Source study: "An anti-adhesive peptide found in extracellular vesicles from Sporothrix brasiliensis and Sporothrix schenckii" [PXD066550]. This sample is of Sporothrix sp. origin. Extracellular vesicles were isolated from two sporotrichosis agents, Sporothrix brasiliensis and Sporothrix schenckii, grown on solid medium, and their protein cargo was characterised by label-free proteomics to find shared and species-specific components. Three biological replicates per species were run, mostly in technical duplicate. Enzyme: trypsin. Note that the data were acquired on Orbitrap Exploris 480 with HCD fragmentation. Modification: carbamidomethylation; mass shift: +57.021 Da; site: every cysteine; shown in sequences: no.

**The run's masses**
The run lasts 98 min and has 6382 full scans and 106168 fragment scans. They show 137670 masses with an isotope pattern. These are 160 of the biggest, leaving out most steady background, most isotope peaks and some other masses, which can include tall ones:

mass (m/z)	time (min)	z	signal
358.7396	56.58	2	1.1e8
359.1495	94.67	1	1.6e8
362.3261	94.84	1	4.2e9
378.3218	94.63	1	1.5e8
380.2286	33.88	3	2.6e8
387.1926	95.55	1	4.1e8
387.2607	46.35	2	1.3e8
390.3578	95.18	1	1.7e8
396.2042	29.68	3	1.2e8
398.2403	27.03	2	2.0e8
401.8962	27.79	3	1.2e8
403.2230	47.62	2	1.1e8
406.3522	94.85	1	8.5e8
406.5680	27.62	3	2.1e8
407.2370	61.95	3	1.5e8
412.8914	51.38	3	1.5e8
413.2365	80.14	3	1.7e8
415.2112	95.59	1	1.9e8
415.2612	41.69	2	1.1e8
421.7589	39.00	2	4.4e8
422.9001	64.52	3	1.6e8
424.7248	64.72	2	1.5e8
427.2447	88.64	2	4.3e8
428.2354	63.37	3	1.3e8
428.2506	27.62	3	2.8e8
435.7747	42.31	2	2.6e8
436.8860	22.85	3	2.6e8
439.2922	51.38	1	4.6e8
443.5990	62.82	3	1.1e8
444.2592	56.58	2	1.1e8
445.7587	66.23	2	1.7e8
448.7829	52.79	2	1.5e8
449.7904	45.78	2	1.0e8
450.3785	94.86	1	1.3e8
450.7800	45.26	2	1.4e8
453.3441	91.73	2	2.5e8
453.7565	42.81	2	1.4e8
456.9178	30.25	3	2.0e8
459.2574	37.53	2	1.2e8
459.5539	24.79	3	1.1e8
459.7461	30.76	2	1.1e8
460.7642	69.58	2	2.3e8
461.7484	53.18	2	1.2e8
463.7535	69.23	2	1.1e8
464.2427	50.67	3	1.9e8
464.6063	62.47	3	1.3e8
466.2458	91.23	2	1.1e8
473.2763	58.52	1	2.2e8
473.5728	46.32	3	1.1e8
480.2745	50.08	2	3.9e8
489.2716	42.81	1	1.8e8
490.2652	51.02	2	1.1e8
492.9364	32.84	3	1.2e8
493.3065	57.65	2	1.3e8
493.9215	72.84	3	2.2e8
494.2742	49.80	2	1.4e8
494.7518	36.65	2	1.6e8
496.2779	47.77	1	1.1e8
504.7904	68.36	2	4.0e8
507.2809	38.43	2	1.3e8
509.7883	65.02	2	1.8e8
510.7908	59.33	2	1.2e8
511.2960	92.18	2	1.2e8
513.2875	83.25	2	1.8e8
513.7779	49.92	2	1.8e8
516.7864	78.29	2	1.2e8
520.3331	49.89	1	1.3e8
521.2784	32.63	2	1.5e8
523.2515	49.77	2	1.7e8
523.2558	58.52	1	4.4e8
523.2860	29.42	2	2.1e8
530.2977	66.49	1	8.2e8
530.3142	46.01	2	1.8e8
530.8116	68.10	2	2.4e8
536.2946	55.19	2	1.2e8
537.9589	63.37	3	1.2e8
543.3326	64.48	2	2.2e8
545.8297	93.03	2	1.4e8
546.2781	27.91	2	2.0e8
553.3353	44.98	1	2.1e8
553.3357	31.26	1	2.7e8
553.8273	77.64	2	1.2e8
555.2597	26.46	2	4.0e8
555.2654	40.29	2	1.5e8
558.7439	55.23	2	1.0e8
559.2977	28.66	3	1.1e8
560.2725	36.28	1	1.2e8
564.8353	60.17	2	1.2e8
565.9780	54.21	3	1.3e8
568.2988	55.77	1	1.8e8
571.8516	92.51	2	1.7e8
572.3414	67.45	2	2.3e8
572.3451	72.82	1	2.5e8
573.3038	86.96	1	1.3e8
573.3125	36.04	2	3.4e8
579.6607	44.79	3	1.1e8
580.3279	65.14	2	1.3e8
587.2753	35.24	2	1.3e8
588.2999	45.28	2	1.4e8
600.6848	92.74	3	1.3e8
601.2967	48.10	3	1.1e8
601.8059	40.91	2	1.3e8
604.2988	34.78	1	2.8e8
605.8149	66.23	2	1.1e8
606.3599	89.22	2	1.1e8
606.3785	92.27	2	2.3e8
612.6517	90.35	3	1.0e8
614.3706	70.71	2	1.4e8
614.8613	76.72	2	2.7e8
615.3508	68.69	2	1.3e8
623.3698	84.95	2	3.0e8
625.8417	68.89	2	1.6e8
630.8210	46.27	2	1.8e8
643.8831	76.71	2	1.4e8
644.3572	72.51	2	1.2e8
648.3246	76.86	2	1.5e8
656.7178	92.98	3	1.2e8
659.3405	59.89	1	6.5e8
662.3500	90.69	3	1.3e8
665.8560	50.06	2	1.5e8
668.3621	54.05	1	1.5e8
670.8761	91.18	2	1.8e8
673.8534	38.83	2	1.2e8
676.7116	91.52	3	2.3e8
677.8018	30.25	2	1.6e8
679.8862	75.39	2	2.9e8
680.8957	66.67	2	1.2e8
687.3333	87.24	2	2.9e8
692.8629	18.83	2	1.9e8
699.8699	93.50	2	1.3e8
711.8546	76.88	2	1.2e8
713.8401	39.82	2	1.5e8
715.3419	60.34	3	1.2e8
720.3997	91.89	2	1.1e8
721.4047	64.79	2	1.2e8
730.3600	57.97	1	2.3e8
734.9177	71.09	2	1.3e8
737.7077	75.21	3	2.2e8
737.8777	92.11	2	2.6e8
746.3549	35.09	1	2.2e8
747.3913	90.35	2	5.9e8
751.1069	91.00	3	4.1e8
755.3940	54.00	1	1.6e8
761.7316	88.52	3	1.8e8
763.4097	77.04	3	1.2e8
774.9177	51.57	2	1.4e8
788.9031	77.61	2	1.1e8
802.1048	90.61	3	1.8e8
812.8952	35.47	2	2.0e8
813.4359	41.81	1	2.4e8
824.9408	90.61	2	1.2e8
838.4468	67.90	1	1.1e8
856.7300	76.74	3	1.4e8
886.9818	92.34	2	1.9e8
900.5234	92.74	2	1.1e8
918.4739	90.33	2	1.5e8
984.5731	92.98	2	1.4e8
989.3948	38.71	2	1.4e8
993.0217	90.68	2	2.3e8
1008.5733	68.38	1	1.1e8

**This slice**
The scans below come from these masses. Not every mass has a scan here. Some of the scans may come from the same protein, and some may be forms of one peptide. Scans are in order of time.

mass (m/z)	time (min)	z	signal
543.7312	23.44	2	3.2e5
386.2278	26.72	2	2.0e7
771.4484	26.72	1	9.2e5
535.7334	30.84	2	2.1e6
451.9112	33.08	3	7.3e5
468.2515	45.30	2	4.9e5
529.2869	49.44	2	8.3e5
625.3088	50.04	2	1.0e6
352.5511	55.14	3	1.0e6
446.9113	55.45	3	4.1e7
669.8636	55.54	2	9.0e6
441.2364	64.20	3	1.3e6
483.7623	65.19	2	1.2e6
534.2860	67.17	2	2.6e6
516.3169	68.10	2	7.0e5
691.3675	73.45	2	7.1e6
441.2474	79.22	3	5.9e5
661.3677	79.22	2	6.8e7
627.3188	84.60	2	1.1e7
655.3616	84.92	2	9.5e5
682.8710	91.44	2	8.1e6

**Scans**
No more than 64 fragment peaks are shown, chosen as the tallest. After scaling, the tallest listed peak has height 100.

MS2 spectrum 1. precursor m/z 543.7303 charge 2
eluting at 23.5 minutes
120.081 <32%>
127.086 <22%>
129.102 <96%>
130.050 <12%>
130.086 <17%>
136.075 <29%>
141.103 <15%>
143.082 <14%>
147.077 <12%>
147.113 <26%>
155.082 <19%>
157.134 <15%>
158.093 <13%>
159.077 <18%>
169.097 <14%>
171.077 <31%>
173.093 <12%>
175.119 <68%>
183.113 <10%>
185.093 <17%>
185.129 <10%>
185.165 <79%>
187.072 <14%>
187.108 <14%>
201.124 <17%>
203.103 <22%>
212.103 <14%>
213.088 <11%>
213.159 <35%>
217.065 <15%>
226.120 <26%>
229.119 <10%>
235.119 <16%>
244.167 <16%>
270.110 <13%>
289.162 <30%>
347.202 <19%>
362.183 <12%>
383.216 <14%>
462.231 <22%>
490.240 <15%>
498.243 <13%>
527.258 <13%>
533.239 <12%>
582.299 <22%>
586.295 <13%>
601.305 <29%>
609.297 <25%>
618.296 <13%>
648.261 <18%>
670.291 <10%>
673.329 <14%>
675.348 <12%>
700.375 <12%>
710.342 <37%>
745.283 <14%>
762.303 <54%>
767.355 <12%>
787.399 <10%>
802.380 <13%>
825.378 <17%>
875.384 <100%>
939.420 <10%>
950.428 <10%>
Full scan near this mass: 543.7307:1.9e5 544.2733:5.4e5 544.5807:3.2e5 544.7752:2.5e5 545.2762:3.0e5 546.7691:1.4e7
Matched peaks:
ion	m/z
y1+	175.119
y3+	347.202
y4+	462.231
y5+	609.297
y6+	710.342
y7+	825.378
y8+	939.420
y1-NH3+	158.093
immonium F	120.081
Rank 1: M(ox)NDTFDATR (confidence 99%)
From: Protein transport protein bet1 (BET1, A0ABP0AW80, Sporothrix eucalyptigena)

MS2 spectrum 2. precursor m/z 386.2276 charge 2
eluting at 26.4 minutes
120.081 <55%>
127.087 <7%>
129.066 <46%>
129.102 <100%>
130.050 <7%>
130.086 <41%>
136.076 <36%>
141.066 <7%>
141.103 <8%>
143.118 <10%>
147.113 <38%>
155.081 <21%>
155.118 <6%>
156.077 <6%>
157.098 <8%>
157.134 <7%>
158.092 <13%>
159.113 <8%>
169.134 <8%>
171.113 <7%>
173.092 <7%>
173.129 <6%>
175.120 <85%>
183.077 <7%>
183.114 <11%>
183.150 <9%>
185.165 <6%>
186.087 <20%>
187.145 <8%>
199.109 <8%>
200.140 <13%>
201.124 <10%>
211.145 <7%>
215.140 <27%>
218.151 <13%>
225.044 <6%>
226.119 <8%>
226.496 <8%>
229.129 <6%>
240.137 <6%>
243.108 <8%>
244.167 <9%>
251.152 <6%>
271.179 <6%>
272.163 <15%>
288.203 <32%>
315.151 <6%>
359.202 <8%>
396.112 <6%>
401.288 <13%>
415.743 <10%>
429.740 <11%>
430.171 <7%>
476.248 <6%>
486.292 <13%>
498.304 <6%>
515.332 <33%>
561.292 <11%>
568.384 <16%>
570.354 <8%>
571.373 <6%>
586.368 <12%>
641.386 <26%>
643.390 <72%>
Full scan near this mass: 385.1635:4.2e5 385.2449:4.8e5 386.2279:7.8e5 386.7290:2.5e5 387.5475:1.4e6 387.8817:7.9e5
Matched peaks:
ion	m/z
y1+	175.120
y2+	288.203
y3+	401.288
y4+	515.332
y5+	586.368
y6+	643.390
b2+	129.066
b3+	186.087
y2-NH3+	271.179
y4-NH3+	498.304
a3+	158.092
internal GAN	243.108
Rank 1: GAGANILR (confidence 95%)
From: ADP/ATP translocase (PET9, A0ABP0CNR1, Sporothrix eucalyptigena)

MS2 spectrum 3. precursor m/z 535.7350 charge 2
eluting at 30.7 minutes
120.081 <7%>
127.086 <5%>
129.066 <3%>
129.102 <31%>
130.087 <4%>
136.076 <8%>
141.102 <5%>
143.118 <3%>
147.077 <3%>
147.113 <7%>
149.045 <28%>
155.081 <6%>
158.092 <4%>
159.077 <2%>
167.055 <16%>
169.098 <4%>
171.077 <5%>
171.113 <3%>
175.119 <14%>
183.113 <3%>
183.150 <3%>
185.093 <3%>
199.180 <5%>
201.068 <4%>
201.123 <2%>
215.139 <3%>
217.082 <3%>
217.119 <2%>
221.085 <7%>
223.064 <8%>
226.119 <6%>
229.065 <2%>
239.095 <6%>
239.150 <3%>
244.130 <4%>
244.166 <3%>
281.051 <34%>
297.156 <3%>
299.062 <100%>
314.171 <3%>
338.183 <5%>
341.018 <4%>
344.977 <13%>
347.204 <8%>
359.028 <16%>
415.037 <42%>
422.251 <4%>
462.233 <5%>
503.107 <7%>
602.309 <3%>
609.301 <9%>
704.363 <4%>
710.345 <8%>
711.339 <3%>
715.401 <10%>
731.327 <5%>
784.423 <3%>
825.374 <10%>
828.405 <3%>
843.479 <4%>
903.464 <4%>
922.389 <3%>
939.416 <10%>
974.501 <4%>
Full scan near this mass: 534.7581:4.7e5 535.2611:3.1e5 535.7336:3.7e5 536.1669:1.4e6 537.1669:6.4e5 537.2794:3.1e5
Relative to scan 1, this peptide measures about 15.99 Da lighter. The peaks in common include scan 1's y1+, y3+, y4+, y5+, y6+, y7+ and y8+.
Matched peaks:
ion	m/z
y1+	175.119
y3+	347.204
y4+	462.233
y5+	609.301
y6+	710.345
y7+	825.374
y8+	939.416
y1-NH3+	158.092
y8-NH3+	922.389
b2-NH3+	229.065
immonium F	120.081
Rank 1: MNDTFDATR (confidence 90%)
From: Protein transport protein bet1 (BET1, A0ABP0AW80, Sporothrix eucalyptigena)

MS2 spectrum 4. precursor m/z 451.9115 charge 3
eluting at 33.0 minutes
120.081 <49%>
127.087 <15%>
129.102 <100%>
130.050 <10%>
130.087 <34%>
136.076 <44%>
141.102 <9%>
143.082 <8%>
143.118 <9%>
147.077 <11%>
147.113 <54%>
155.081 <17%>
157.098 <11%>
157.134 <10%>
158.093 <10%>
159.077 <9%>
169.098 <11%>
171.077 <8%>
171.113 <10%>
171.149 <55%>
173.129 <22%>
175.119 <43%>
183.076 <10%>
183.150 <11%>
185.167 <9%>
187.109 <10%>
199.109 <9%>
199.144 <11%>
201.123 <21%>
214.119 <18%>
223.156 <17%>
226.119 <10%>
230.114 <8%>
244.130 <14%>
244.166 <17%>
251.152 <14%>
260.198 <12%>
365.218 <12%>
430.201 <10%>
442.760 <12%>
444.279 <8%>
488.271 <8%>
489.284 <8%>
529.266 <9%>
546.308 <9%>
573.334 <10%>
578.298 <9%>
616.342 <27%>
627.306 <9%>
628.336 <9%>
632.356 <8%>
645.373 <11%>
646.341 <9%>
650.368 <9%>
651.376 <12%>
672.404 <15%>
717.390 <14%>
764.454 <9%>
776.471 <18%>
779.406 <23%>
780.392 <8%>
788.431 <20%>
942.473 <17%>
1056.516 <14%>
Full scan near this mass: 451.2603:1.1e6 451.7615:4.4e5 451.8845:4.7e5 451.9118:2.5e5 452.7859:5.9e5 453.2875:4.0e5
Matched peaks:
ion	m/z
y1+	147.113
y3++	187.109
y5+	616.342
y6+	779.406
y7+	942.473
y8+	1056.516
y9++	578.298
b2+	199.144
y1-H2O+	129.102
y1-NH3+	130.087
a2+	171.149
immonium Y	136.076
Rank 1: VVVNYYSRPEK (confidence 99%)
From: Uncharacterized protein (SEPCBS57363_001406, A0ABP0DDB0, Sporothrix epigloea)

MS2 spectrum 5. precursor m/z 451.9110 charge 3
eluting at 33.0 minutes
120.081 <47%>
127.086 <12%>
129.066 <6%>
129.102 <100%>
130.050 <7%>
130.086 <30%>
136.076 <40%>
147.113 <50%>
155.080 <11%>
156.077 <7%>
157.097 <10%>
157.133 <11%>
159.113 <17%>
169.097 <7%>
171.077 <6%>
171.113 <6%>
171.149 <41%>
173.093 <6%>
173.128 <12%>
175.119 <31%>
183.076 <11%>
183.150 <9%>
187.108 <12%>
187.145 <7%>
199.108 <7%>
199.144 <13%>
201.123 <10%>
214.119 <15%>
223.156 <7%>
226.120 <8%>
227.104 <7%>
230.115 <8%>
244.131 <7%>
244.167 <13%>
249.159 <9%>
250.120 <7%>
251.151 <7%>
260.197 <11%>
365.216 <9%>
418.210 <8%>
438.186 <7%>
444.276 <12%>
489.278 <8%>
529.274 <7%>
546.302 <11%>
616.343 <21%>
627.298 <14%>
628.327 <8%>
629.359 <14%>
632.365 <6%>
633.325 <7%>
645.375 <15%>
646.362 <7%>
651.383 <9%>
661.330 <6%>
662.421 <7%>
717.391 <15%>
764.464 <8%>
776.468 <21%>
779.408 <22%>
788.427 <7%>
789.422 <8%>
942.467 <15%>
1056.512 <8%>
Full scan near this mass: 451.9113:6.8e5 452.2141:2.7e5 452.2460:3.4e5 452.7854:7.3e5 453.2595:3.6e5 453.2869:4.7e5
Same precursor as scan 4 and at about the same time. Shared peaks include scan 4's b2+, y1+, y3++, y5+, y6+, y7+ and y8+.
Matched peaks:
ion	m/z
y1+	147.113
y3++	187.108
y5+	616.343
y6+	779.408
y7+	942.467
y8+	1056.512
b2+	199.144
y1-H2O+	129.102
y1-NH3+	130.086
a2+	171.149
immonium Y	136.076
Rank 1: VVVNYYSRPEK (confidence 99%)
From: Uncharacterized protein (SEPCBS57363_001406, A0ABP0DDB0, Sporothrix epigloea)

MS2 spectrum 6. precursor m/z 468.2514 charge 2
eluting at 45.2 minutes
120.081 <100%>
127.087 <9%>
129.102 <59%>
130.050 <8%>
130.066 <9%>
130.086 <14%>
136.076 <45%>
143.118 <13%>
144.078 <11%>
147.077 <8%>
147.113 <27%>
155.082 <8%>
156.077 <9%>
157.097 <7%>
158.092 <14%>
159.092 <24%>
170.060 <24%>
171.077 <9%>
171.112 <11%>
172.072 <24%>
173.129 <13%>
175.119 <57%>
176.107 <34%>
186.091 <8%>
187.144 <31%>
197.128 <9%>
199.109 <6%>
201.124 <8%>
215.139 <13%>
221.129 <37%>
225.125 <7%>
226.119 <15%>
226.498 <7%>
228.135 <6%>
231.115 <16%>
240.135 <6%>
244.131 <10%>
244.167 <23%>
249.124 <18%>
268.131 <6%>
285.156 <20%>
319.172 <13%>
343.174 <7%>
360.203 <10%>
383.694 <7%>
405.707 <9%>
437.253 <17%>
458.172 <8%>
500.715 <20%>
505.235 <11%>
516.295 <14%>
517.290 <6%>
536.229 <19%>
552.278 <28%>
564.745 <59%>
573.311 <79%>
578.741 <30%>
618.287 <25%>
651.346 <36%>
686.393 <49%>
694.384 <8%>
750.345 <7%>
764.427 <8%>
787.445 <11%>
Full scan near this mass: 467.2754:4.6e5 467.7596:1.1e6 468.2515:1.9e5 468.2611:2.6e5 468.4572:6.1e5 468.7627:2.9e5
Matched peaks:
ion	m/z
y1+	175.119
y3+	437.253
y4+	552.278
y5+	651.346
y6+	764.427
b2+	172.072
b3+	285.156
y1-NH3+	158.092
b3-NH3+	268.131
a2+	144.078
immonium Y	136.076
Rank 1: NGLVDVYR (confidence 98%)
From: ADP/ATP translocase (PET9, A0ABP0CNR1, Sporothrix eucalyptigena)

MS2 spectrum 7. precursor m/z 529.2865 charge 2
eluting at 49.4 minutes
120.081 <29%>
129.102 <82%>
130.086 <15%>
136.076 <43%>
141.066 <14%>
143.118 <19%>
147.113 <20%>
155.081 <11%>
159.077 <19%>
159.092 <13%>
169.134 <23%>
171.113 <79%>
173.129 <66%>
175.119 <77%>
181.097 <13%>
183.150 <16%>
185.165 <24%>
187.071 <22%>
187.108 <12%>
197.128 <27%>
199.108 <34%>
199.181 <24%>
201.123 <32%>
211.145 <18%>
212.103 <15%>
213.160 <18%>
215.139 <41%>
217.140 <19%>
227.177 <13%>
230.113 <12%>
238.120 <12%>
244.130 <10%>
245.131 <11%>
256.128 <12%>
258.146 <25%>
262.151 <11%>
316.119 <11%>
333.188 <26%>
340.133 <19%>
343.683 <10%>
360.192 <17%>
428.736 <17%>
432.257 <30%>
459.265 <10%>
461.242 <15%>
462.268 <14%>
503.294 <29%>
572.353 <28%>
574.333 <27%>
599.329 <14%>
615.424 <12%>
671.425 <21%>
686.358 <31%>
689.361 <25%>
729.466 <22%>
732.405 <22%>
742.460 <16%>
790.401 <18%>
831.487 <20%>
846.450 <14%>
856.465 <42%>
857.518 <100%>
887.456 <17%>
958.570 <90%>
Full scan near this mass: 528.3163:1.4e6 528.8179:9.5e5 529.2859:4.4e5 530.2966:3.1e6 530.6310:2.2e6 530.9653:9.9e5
Matched peaks:
ion	m/z
y1+	175.119
y4+	459.265
y5+	572.353
y6+	671.425
y7+	742.460
b2+	187.071
b3+	316.119
a2+	159.077
Rank 1: ADEAVLNLGR (confidence 90%)
From: SYO1-like TPR repeats domain-containing protein (SEPCBS57363_000282, A0ABP0D3V5, Sporothrix epigloea)

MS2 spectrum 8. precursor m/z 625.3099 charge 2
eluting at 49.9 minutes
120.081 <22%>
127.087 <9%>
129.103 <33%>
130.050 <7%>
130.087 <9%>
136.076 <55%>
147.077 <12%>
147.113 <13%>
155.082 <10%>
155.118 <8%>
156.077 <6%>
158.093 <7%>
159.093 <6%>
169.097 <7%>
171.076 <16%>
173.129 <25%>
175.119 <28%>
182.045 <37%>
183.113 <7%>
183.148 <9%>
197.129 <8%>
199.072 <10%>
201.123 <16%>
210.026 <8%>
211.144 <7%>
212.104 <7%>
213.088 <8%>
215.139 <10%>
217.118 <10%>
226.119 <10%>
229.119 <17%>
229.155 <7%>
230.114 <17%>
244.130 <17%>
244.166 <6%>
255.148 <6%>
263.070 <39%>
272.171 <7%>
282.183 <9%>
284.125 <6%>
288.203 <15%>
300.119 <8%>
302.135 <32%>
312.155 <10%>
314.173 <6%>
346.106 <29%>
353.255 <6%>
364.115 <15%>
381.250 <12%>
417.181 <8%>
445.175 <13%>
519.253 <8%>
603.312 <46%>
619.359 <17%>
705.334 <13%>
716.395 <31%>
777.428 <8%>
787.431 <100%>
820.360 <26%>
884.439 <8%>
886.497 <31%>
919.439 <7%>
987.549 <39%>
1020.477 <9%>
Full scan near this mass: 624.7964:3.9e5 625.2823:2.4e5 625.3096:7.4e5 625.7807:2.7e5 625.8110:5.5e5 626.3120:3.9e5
Matched peaks: no assignments
Rank 1: not identified

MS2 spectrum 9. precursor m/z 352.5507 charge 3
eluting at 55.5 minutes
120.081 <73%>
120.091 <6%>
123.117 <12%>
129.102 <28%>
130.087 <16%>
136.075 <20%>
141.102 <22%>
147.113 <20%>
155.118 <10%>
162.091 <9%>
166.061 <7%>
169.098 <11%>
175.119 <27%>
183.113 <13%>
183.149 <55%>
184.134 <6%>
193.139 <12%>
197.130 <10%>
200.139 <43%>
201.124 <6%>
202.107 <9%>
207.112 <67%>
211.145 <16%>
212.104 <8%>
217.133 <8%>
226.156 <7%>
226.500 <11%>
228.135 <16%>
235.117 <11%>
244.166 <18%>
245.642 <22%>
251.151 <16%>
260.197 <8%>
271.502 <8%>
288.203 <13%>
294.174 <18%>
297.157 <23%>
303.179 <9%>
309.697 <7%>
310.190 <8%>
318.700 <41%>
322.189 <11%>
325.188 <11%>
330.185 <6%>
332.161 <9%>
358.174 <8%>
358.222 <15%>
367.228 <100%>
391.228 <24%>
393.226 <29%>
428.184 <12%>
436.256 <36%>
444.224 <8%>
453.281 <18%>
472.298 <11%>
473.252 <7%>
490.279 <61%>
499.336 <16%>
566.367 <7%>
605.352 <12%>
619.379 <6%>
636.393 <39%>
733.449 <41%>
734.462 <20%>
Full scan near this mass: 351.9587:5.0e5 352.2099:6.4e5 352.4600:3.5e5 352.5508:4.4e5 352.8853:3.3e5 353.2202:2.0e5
Matched peaks: no assignments
Rank 1: unidentified

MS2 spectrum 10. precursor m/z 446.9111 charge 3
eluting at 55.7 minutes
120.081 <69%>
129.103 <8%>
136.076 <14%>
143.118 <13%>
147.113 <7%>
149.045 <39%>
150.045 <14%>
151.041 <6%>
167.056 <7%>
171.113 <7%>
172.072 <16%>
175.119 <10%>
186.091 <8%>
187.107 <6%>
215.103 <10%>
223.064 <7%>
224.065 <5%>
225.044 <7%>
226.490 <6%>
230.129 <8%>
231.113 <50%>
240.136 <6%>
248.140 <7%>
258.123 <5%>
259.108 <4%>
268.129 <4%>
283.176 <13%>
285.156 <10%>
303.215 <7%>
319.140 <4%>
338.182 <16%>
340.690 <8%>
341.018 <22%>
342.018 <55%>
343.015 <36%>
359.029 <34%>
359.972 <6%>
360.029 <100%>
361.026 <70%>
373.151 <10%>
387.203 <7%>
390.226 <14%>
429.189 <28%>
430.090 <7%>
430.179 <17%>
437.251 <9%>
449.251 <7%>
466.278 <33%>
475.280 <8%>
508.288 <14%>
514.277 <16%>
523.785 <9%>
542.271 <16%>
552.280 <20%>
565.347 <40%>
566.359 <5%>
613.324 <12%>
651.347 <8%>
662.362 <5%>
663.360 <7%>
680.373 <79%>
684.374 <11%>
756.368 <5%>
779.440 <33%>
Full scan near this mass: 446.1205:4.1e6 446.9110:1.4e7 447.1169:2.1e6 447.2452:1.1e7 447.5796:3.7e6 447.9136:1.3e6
Matched peaks:
ion	m/z
y1+	147.113
y2+	303.215
y3+	466.278
y4+	565.347
y4++	283.176
y5+	680.373
y5++	340.690
y6+	779.440
y6++	390.226
y8++	475.280
y1-H2O+	129.103
y3-NH3+	449.251
y5-H2O+	662.362
y9-NH3++	523.785
b2-H2O+	258.123
b2-NH3+	259.108
b3-NH3+	373.151
b4-H2O+	429.189
b4-NH3+	430.179
b5-H2O+	542.271
b7-H2O+	756.368
a2+	248.140
internal NGL	285.156
internal FNG	319.140
immonium F	120.081
immonium Y	136.076
Rank 1: QFNGLVDVYRK (confidence 99%)
From: ADP/ATP translocase (PET9, A0ABP0CNR1, Sporothrix eucalyptigena)

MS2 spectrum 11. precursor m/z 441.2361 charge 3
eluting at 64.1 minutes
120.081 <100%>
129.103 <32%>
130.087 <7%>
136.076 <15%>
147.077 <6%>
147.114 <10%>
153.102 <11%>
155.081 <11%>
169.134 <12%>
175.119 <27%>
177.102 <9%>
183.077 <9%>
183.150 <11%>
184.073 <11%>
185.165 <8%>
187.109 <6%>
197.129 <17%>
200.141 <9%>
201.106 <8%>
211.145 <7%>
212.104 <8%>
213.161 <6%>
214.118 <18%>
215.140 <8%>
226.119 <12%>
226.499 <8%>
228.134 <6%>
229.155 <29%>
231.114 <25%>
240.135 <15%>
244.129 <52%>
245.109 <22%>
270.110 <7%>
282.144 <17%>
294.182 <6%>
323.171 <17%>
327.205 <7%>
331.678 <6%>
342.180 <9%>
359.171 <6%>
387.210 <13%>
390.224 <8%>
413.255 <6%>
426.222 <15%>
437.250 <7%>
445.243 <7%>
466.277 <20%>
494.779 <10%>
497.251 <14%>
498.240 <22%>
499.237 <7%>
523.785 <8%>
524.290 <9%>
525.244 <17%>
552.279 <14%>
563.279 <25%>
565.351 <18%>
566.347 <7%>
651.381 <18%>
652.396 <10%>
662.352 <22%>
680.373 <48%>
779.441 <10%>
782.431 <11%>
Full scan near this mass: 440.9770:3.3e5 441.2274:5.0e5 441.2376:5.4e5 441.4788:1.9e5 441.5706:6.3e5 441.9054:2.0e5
Relative to scan 10, the neutral mass is about 17.02 Da lighter. Recurring here: scan 10's y1+, y3+, y4+, y5+, y6+ and y6++.
Matched peaks:
ion	m/z
y1+	147.114
y3+	466.277
y4+	565.351
y5+	680.373
y6+	779.441
y6++	390.224
y1-H2O+	129.103
y1-NH3+	130.087
y9-NH3++	523.785
b5-H2O+	525.244
a2+	231.114
immonium F	120.081
immonium Y	136.076
y9-NH3++ isotope	524.290
Rank 1: (pyro)-QFNGLVDVYRK (confidence 98%)
From: ADP/ATP translocase (PET9, A0ABP0CNR1, Sporothrix eucalyptigena)

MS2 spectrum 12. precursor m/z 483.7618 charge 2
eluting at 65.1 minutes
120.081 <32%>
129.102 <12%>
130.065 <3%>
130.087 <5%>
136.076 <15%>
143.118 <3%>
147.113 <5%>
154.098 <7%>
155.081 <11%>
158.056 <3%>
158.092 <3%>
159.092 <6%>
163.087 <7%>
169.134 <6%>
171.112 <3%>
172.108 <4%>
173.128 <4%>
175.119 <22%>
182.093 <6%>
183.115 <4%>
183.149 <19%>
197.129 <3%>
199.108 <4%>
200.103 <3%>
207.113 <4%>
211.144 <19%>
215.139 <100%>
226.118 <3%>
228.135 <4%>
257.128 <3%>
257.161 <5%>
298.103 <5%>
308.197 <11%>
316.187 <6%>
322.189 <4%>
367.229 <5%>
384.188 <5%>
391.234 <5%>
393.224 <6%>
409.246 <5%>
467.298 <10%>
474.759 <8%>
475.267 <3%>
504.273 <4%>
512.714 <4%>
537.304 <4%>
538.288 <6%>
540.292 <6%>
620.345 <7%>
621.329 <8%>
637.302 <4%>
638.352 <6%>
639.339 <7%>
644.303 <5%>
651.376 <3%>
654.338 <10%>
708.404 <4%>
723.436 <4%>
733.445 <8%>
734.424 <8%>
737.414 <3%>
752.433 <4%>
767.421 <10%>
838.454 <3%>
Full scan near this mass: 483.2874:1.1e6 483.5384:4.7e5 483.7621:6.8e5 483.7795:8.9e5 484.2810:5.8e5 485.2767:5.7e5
Matched peaks:
ion	m/z
y1+	175.119
y2+	322.189
y3+	393.224
y4+	540.292
y5+	654.338
y6+	767.421
y7+	838.454
b2+	200.103
y1-NH3+	158.092
y5-NH3+	637.302
b2-H2O+	182.093
a2+	172.108
precursor-H2O++	474.759
immonium F	120.081
Rank 1: QALNFAFR (confidence 99%)
From: ADP/ATP translocase (PET9, A0ABP0CNR1, Sporothrix eucalyptigena)

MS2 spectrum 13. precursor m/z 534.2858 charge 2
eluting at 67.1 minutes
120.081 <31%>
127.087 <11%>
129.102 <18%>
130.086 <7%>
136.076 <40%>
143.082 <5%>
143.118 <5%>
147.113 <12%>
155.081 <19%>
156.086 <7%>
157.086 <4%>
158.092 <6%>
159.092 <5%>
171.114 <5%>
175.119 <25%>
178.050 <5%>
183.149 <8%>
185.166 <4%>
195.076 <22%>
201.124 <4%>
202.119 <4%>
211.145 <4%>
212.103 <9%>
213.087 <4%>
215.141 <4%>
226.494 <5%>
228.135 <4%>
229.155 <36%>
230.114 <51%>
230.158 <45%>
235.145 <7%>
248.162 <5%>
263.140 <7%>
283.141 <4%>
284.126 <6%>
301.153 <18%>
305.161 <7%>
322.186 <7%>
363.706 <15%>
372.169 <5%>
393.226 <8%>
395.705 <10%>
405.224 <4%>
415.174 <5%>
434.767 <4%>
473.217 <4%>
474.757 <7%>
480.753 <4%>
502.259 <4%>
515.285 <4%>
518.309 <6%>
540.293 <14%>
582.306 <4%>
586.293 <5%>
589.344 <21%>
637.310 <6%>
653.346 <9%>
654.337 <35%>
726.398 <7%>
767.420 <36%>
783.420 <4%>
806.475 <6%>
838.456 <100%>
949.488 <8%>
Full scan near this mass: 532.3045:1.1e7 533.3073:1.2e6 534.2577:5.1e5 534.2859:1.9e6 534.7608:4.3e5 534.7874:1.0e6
Against scan 12, this peptide measures about 101.05 Da heavier. Recurring here: that scan's y1+, y2+, y3+, y4+, y5+, y6+ and y7+. Moved by the same mass: scan 12's b2+ to 301.153 (b3+ here).
Matched peaks:
ion	m/z
y1+	175.119
y2+	322.186
y3+	393.226
y4+	540.293
y5+	654.337
y6+	767.420
y7+	838.456
b2+	230.114
b3+	301.153
y1-NH3+	158.092
y2-NH3+	305.161
y5-NH3+	637.310
y8-NH3+	949.488
b2-H2O+	212.103
b2-NH3+	213.087
b3-H2O+	283.141
b3-NH3+	284.126
a2+	202.119
internal LN	228.135
immonium F	120.081
Rank 1: TQALNFAFR (confidence 99%)
From: ADP/ATP translocase (PET9, A0ABP0CNR1, Sporothrix eucalyptigena)

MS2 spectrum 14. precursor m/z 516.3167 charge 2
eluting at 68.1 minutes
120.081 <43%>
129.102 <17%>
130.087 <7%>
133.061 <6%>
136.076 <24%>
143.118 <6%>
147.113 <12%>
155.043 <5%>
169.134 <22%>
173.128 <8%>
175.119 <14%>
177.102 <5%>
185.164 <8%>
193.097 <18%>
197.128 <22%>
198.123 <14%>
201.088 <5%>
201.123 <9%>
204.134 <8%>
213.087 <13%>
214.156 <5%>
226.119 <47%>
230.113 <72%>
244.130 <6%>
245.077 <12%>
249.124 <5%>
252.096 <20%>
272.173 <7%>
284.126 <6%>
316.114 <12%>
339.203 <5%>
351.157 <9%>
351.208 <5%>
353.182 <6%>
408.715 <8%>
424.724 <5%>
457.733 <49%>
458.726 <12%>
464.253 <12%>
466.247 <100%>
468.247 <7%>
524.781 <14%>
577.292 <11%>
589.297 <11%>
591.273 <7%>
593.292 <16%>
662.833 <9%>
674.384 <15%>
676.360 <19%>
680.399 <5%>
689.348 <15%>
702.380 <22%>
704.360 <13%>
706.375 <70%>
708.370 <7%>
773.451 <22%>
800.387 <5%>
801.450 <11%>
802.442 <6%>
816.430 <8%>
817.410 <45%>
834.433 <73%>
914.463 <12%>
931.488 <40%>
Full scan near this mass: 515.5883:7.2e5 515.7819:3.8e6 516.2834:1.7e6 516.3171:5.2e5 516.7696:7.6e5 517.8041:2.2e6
Matched peaks:
ion	m/z
y1+	147.113
y2+	204.134
y3+	351.208
y1-H2O+	129.102
y1-NH3+	130.087
y7-NH3+	773.451
b3-NH3+	353.182
a2+	214.156
immonium F	120.081
Rank 1: QLQVIVFGK (confidence 25%)
From: ADP/ATP translocase (PET9, A0ABP0CNR1, Sporothrix eucalyptigena), if the peptide is right

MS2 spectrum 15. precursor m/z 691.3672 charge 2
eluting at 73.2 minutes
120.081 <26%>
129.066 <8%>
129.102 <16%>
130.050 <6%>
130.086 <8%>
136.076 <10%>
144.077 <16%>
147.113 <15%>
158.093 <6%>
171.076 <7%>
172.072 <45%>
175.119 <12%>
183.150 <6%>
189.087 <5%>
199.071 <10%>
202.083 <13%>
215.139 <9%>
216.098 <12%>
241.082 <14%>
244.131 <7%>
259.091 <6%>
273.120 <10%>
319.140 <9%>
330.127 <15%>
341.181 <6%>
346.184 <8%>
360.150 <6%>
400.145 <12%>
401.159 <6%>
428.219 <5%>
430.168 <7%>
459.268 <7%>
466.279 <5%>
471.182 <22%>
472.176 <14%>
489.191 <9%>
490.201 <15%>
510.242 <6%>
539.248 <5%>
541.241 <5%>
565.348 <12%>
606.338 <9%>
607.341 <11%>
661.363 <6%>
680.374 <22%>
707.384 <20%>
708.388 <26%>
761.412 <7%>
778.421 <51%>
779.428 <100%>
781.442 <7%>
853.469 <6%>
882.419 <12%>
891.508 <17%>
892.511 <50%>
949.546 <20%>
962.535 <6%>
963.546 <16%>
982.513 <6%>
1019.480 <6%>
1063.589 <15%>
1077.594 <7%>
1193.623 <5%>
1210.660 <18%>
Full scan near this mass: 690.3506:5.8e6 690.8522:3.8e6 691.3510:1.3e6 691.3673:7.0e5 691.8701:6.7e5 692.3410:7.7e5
Compared with scan 10, this peptide measures about 43.01 Da heavier. The peaks in common include scan 10's y1+, y3+, y4+ and y5+.
Matched peaks:
ion	m/z
y1+	147.113
y3+	466.279
y4+	565.348
y5+	680.374
y8+	949.546
y9+	1063.589
y10+	1210.660
b1+	172.072
b2+	319.140
b4+	490.201
y1-H2O+	129.102
y1-NH3+	130.086
y10-NH3+	1193.623
a1+	144.077
immonium F	120.081
immonium Y	136.076
Rank 1: (carb)-QFNGLVDVYRK (confidence 90%)
From: ADP/ATP translocase (PET9, A0ABP0CNR1, Sporothrix eucalyptigena)

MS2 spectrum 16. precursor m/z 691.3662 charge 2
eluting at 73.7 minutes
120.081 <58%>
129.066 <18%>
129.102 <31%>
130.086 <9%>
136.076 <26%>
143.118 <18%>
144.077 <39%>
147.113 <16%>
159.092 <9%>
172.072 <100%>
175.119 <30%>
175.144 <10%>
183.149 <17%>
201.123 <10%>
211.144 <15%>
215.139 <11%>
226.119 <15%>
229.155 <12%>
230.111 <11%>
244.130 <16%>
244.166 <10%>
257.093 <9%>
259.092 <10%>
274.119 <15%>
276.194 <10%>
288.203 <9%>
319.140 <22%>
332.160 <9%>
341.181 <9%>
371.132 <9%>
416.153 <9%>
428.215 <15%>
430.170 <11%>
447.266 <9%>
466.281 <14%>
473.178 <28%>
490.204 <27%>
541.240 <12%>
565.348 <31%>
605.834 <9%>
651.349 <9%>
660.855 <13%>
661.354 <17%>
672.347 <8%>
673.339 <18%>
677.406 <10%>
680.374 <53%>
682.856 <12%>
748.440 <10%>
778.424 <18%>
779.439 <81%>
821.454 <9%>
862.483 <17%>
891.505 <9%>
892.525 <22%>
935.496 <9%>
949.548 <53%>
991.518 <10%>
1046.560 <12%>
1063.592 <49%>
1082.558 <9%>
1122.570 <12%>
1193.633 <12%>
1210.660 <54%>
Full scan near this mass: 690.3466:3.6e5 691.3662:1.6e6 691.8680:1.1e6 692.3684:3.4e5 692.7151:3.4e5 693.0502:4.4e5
Same precursor as scan 15. Recurring here: that scan's b4+, y1+, y3+, y4+, y5+, y8+, y9+ and y10+.
Matched peaks:
ion	m/z
y1+	147.113
y3+	466.281
y4+	565.348
y5+	680.374
y6+	779.439
y7+	892.525
y8+	949.548
y9+	1063.592
y10+	1210.660
y10++	605.834
b1+	172.072
b2+	319.140
b4+	490.204
y1-H2O+	129.102
y1-NH3+	130.086
y9-NH3+	1046.560
y10-NH3+	1193.633
b3-NH3+	416.153
b4-NH3+	473.178
a1+	144.077
precursor-NH3++	682.856
immonium F	120.081
immonium Y	136.076
Rank 1: (carb)-QFNGLVDVYRK (confidence 90%)
From: ADP/ATP translocase (PET9, A0ABP0CNR1, Sporothrix eucalyptigena)

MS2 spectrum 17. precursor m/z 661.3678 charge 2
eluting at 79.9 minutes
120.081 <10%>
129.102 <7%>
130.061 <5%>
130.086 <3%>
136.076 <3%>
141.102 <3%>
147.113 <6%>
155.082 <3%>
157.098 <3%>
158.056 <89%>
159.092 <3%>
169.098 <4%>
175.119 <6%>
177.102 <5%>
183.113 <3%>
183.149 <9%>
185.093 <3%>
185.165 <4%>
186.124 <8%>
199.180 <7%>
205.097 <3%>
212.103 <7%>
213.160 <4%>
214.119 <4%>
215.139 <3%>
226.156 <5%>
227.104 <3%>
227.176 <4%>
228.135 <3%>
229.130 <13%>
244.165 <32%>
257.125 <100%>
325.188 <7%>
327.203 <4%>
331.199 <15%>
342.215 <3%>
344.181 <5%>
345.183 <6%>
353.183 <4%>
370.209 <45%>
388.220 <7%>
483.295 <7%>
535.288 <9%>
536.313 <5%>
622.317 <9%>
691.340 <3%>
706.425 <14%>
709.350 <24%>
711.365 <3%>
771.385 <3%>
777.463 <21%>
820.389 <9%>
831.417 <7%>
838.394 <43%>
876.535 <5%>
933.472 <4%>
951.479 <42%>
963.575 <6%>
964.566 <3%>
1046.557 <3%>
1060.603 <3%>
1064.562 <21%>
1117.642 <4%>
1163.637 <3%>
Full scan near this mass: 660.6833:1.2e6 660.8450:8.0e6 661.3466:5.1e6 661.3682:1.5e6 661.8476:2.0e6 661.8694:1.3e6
Matched peaks:
ion	m/z
y1+	175.119
y4+	536.313
y6+	706.425
y7+	777.463
y8+	876.535
y9+	963.575
y10+	1060.603
y11+	1117.642
b2+	205.097
a2+	177.102
immonium F	120.081
immonium Y	136.076
Rank 1: GFGPSVAGIVVYR (confidence 90%)
From: ADP/ATP translocase (PET9, A0ABP0CNR1, Sporothrix eucalyptigena)

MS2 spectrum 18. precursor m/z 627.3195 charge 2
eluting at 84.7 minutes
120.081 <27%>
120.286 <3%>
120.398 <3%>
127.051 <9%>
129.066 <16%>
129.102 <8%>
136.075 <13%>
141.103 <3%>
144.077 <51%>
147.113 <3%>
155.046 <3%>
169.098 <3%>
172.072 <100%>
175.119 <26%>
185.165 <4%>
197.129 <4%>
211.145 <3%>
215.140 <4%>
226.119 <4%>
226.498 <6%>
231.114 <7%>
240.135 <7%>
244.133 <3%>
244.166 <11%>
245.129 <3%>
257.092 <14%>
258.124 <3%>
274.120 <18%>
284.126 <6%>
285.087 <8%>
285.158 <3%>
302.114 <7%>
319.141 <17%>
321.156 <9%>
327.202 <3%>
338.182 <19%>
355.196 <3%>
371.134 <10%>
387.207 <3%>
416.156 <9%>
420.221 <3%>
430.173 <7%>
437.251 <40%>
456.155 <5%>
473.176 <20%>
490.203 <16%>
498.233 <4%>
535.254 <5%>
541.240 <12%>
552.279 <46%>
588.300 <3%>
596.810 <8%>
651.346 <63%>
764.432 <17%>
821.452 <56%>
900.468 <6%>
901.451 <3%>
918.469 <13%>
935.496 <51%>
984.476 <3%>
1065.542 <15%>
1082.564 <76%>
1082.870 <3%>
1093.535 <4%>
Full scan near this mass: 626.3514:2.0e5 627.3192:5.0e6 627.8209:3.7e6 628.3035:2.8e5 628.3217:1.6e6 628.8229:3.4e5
Against scan 16, this peptide measures about 128.09 Da lighter. Shared peaks include scan 16's b1+, b2+ and b4+. Shifted by that mass: scan 16's y3+ to 338.182 (y2+ here), y4+ to 437.251 (y3+ here), y5+ to 552.279 (y4+ here), y6+ to 651.346 (y5+ here), y7+ to 764.432 (y6+ here).
Matched peaks:
ion	m/z
y1+	175.119
y2+	338.182
y3+	437.251
y4+	552.279
y5+	651.346
y6+	764.432
y7+	821.452
y8+	935.496
y9+	1082.564
b1+	172.072
b2+	319.141
b4+	490.203
y2-NH3+	321.156
y3-NH3+	420.221
y4-NH3+	535.254
y8-NH3+	918.469
y9-NH3+	1065.542
b2-NH3+	302.114
b3-NH3+	416.156
b4-NH3+	473.176
a1+	144.077
internal NGL	285.158
immonium F	120.081
immonium Y	136.075
Rank 1: (carb)-QFNGLVDVYR (confidence 90%)
From: ADP/ATP translocase (PET9, A0ABP0CNR1, Sporothrix eucalyptigena)

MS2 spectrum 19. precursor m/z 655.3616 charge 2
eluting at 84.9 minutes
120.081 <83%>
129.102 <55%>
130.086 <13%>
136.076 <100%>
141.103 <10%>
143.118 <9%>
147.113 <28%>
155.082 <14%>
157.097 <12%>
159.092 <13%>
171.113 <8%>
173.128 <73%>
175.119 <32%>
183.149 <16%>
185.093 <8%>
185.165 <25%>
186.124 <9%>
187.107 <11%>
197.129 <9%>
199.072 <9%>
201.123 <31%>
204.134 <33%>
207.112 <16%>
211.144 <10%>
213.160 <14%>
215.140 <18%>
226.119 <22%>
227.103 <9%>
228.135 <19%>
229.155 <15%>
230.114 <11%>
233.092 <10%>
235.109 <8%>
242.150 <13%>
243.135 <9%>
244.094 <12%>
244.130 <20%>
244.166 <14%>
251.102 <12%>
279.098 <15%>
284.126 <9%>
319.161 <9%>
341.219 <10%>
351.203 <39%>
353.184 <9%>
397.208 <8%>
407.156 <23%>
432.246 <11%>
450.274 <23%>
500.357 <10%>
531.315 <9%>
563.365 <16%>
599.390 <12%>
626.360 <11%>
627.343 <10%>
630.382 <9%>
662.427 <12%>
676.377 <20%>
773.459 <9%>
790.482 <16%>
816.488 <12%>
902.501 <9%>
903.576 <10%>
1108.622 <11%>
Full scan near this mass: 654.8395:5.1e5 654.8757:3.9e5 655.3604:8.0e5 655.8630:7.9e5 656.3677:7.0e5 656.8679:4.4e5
Matched peaks:
ion	m/z
y1+	147.113
y2+	204.134
y3+	351.203
y4+	450.274
y6+	662.427
y7+	790.482
y8+	903.576
b2+	279.098
b3+	407.156
y1-H2O+	129.102
y1-NH3+	130.086
y2-H2O+	186.124
y2-NH3+	187.107
y7-NH3+	773.459
a2+	251.102
internal LQV	341.219
immonium F	120.081
immonium Y	136.076
Rank 1: YDQLQVIVFGK (confidence 99%)
From: ADP/ATP translocase (PET9, A0ABP0CNR1, Sporothrix eucalyptigena)

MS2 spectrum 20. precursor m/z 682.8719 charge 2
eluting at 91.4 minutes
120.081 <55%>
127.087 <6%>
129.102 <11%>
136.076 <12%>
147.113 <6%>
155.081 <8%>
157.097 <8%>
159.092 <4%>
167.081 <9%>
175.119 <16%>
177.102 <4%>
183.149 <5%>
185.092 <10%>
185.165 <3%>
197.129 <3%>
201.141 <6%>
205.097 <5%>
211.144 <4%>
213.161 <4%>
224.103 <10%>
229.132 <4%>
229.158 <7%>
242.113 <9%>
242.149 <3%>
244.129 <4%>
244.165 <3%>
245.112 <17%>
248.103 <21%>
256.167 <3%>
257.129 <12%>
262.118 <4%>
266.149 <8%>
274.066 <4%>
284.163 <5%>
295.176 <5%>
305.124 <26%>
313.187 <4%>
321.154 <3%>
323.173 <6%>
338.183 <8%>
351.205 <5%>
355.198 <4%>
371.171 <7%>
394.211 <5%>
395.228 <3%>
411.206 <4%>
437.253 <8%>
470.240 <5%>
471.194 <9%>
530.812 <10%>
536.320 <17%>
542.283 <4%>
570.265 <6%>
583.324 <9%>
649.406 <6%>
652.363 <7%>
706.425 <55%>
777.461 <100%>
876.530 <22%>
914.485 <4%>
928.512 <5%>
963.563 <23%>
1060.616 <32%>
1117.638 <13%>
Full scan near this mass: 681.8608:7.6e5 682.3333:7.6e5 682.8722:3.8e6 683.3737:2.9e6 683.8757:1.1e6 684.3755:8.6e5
Against scan 17, this peptide measures about 43.01 Da heavier. The peaks in common include scan 17's y1+, y4+, y6+, y7+, y8+, y9+, y10+ and y11+. Moved by the same mass: scan 17's b2+ to 248.103.
Matched peaks:
ion	m/z
y1+	175.119
y2+	338.183
y3+	437.253
y4+	536.320
y5+	649.406
y6+	706.425
y7+	777.461
y8+	876.530
y9+	963.563
y10+	1060.616
y10++	530.812
y11+	1117.638
b2+	248.103
b3+	305.124
y2-NH3+	321.154
b5-H2O+	471.194
b6-H2O+	570.265
internal GP-CO	127.087
internal GP	155.081
internal PS-CO	157.097
internal PS-H2O	167.081
internal FG-CO	177.102
internal PS	185.092
internal IV-CO	185.165
internal FG	205.097
internal IV	213.161
internal GPS-H2O	224.103
internal GPS	242.113
internal AGI	242.149
internal PSV-H2O	266.149
internal PSV	284.163
internal PSVA	355.198
immonium F	120.081
immonium Y	136.076
Rank 1: (carb)-GFGPSVAGIVVYR (confidence 85%)
From: ADP/ATP translocase (PET9, A0ABP0CNR1, Sporothrix eucalyptigena)

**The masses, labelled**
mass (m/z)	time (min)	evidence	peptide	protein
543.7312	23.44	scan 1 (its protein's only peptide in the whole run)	M(ox)NDTFDATR	BET1 (rests on one peptide)
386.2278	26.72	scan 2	GAGANILR	PET9
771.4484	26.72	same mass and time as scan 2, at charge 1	GAGANILR	PET9
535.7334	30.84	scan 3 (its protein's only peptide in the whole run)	MNDTFDATR	BET1 (rests on one peptide)
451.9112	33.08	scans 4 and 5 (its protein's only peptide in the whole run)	VVVNYYSRPEK	Uncharacterized protein (A0ABP0DDB0) (rests on one peptide)
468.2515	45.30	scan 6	NGLVDVYR	PET9
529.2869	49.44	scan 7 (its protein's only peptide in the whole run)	ADEAVLNLGR	SYO1-like TPR repeats domain-containing protein (A0ABP0D3V5) (rests on one peptide)
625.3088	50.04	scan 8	unassigned	-
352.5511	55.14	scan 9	unassigned	-
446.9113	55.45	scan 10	QFNGLVDVYRK	PET9
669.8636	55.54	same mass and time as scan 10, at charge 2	QFNGLVDVYRK	PET9
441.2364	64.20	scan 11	(pyro)-QFNGLVDVYRK	PET9
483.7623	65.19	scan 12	QALNFAFR	PET9
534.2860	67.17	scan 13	TQALNFAFR	PET9
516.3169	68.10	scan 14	QLQVIVFGK (only a guess)	PET9, if the peptide is right
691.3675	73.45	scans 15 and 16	(carb)-QFNGLVDVYRK	PET9
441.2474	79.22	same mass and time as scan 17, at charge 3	GFGPSVAGIVVYR	PET9
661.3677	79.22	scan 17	GFGPSVAGIVVYR	PET9
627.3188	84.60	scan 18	(carb)-QFNGLVDVYR	PET9
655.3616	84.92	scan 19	YDQLQVIVFGK	PET9
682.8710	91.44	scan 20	(carb)-GFGPSVAGIVVYR	PET9

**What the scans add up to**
- Scans 2, 6, 10, 11, 12, 13, 15, 16, 17, 18, 19 and 20: 8 peptides of ADP/ATP translocase (PET9, A0ABP0CNR1, Sporothrix eucalyptigena). These scans cover residues 92-100, 162-172, 185-197, 280-287 and 298-308 of its 315 residues. Scan 14 may belong here too.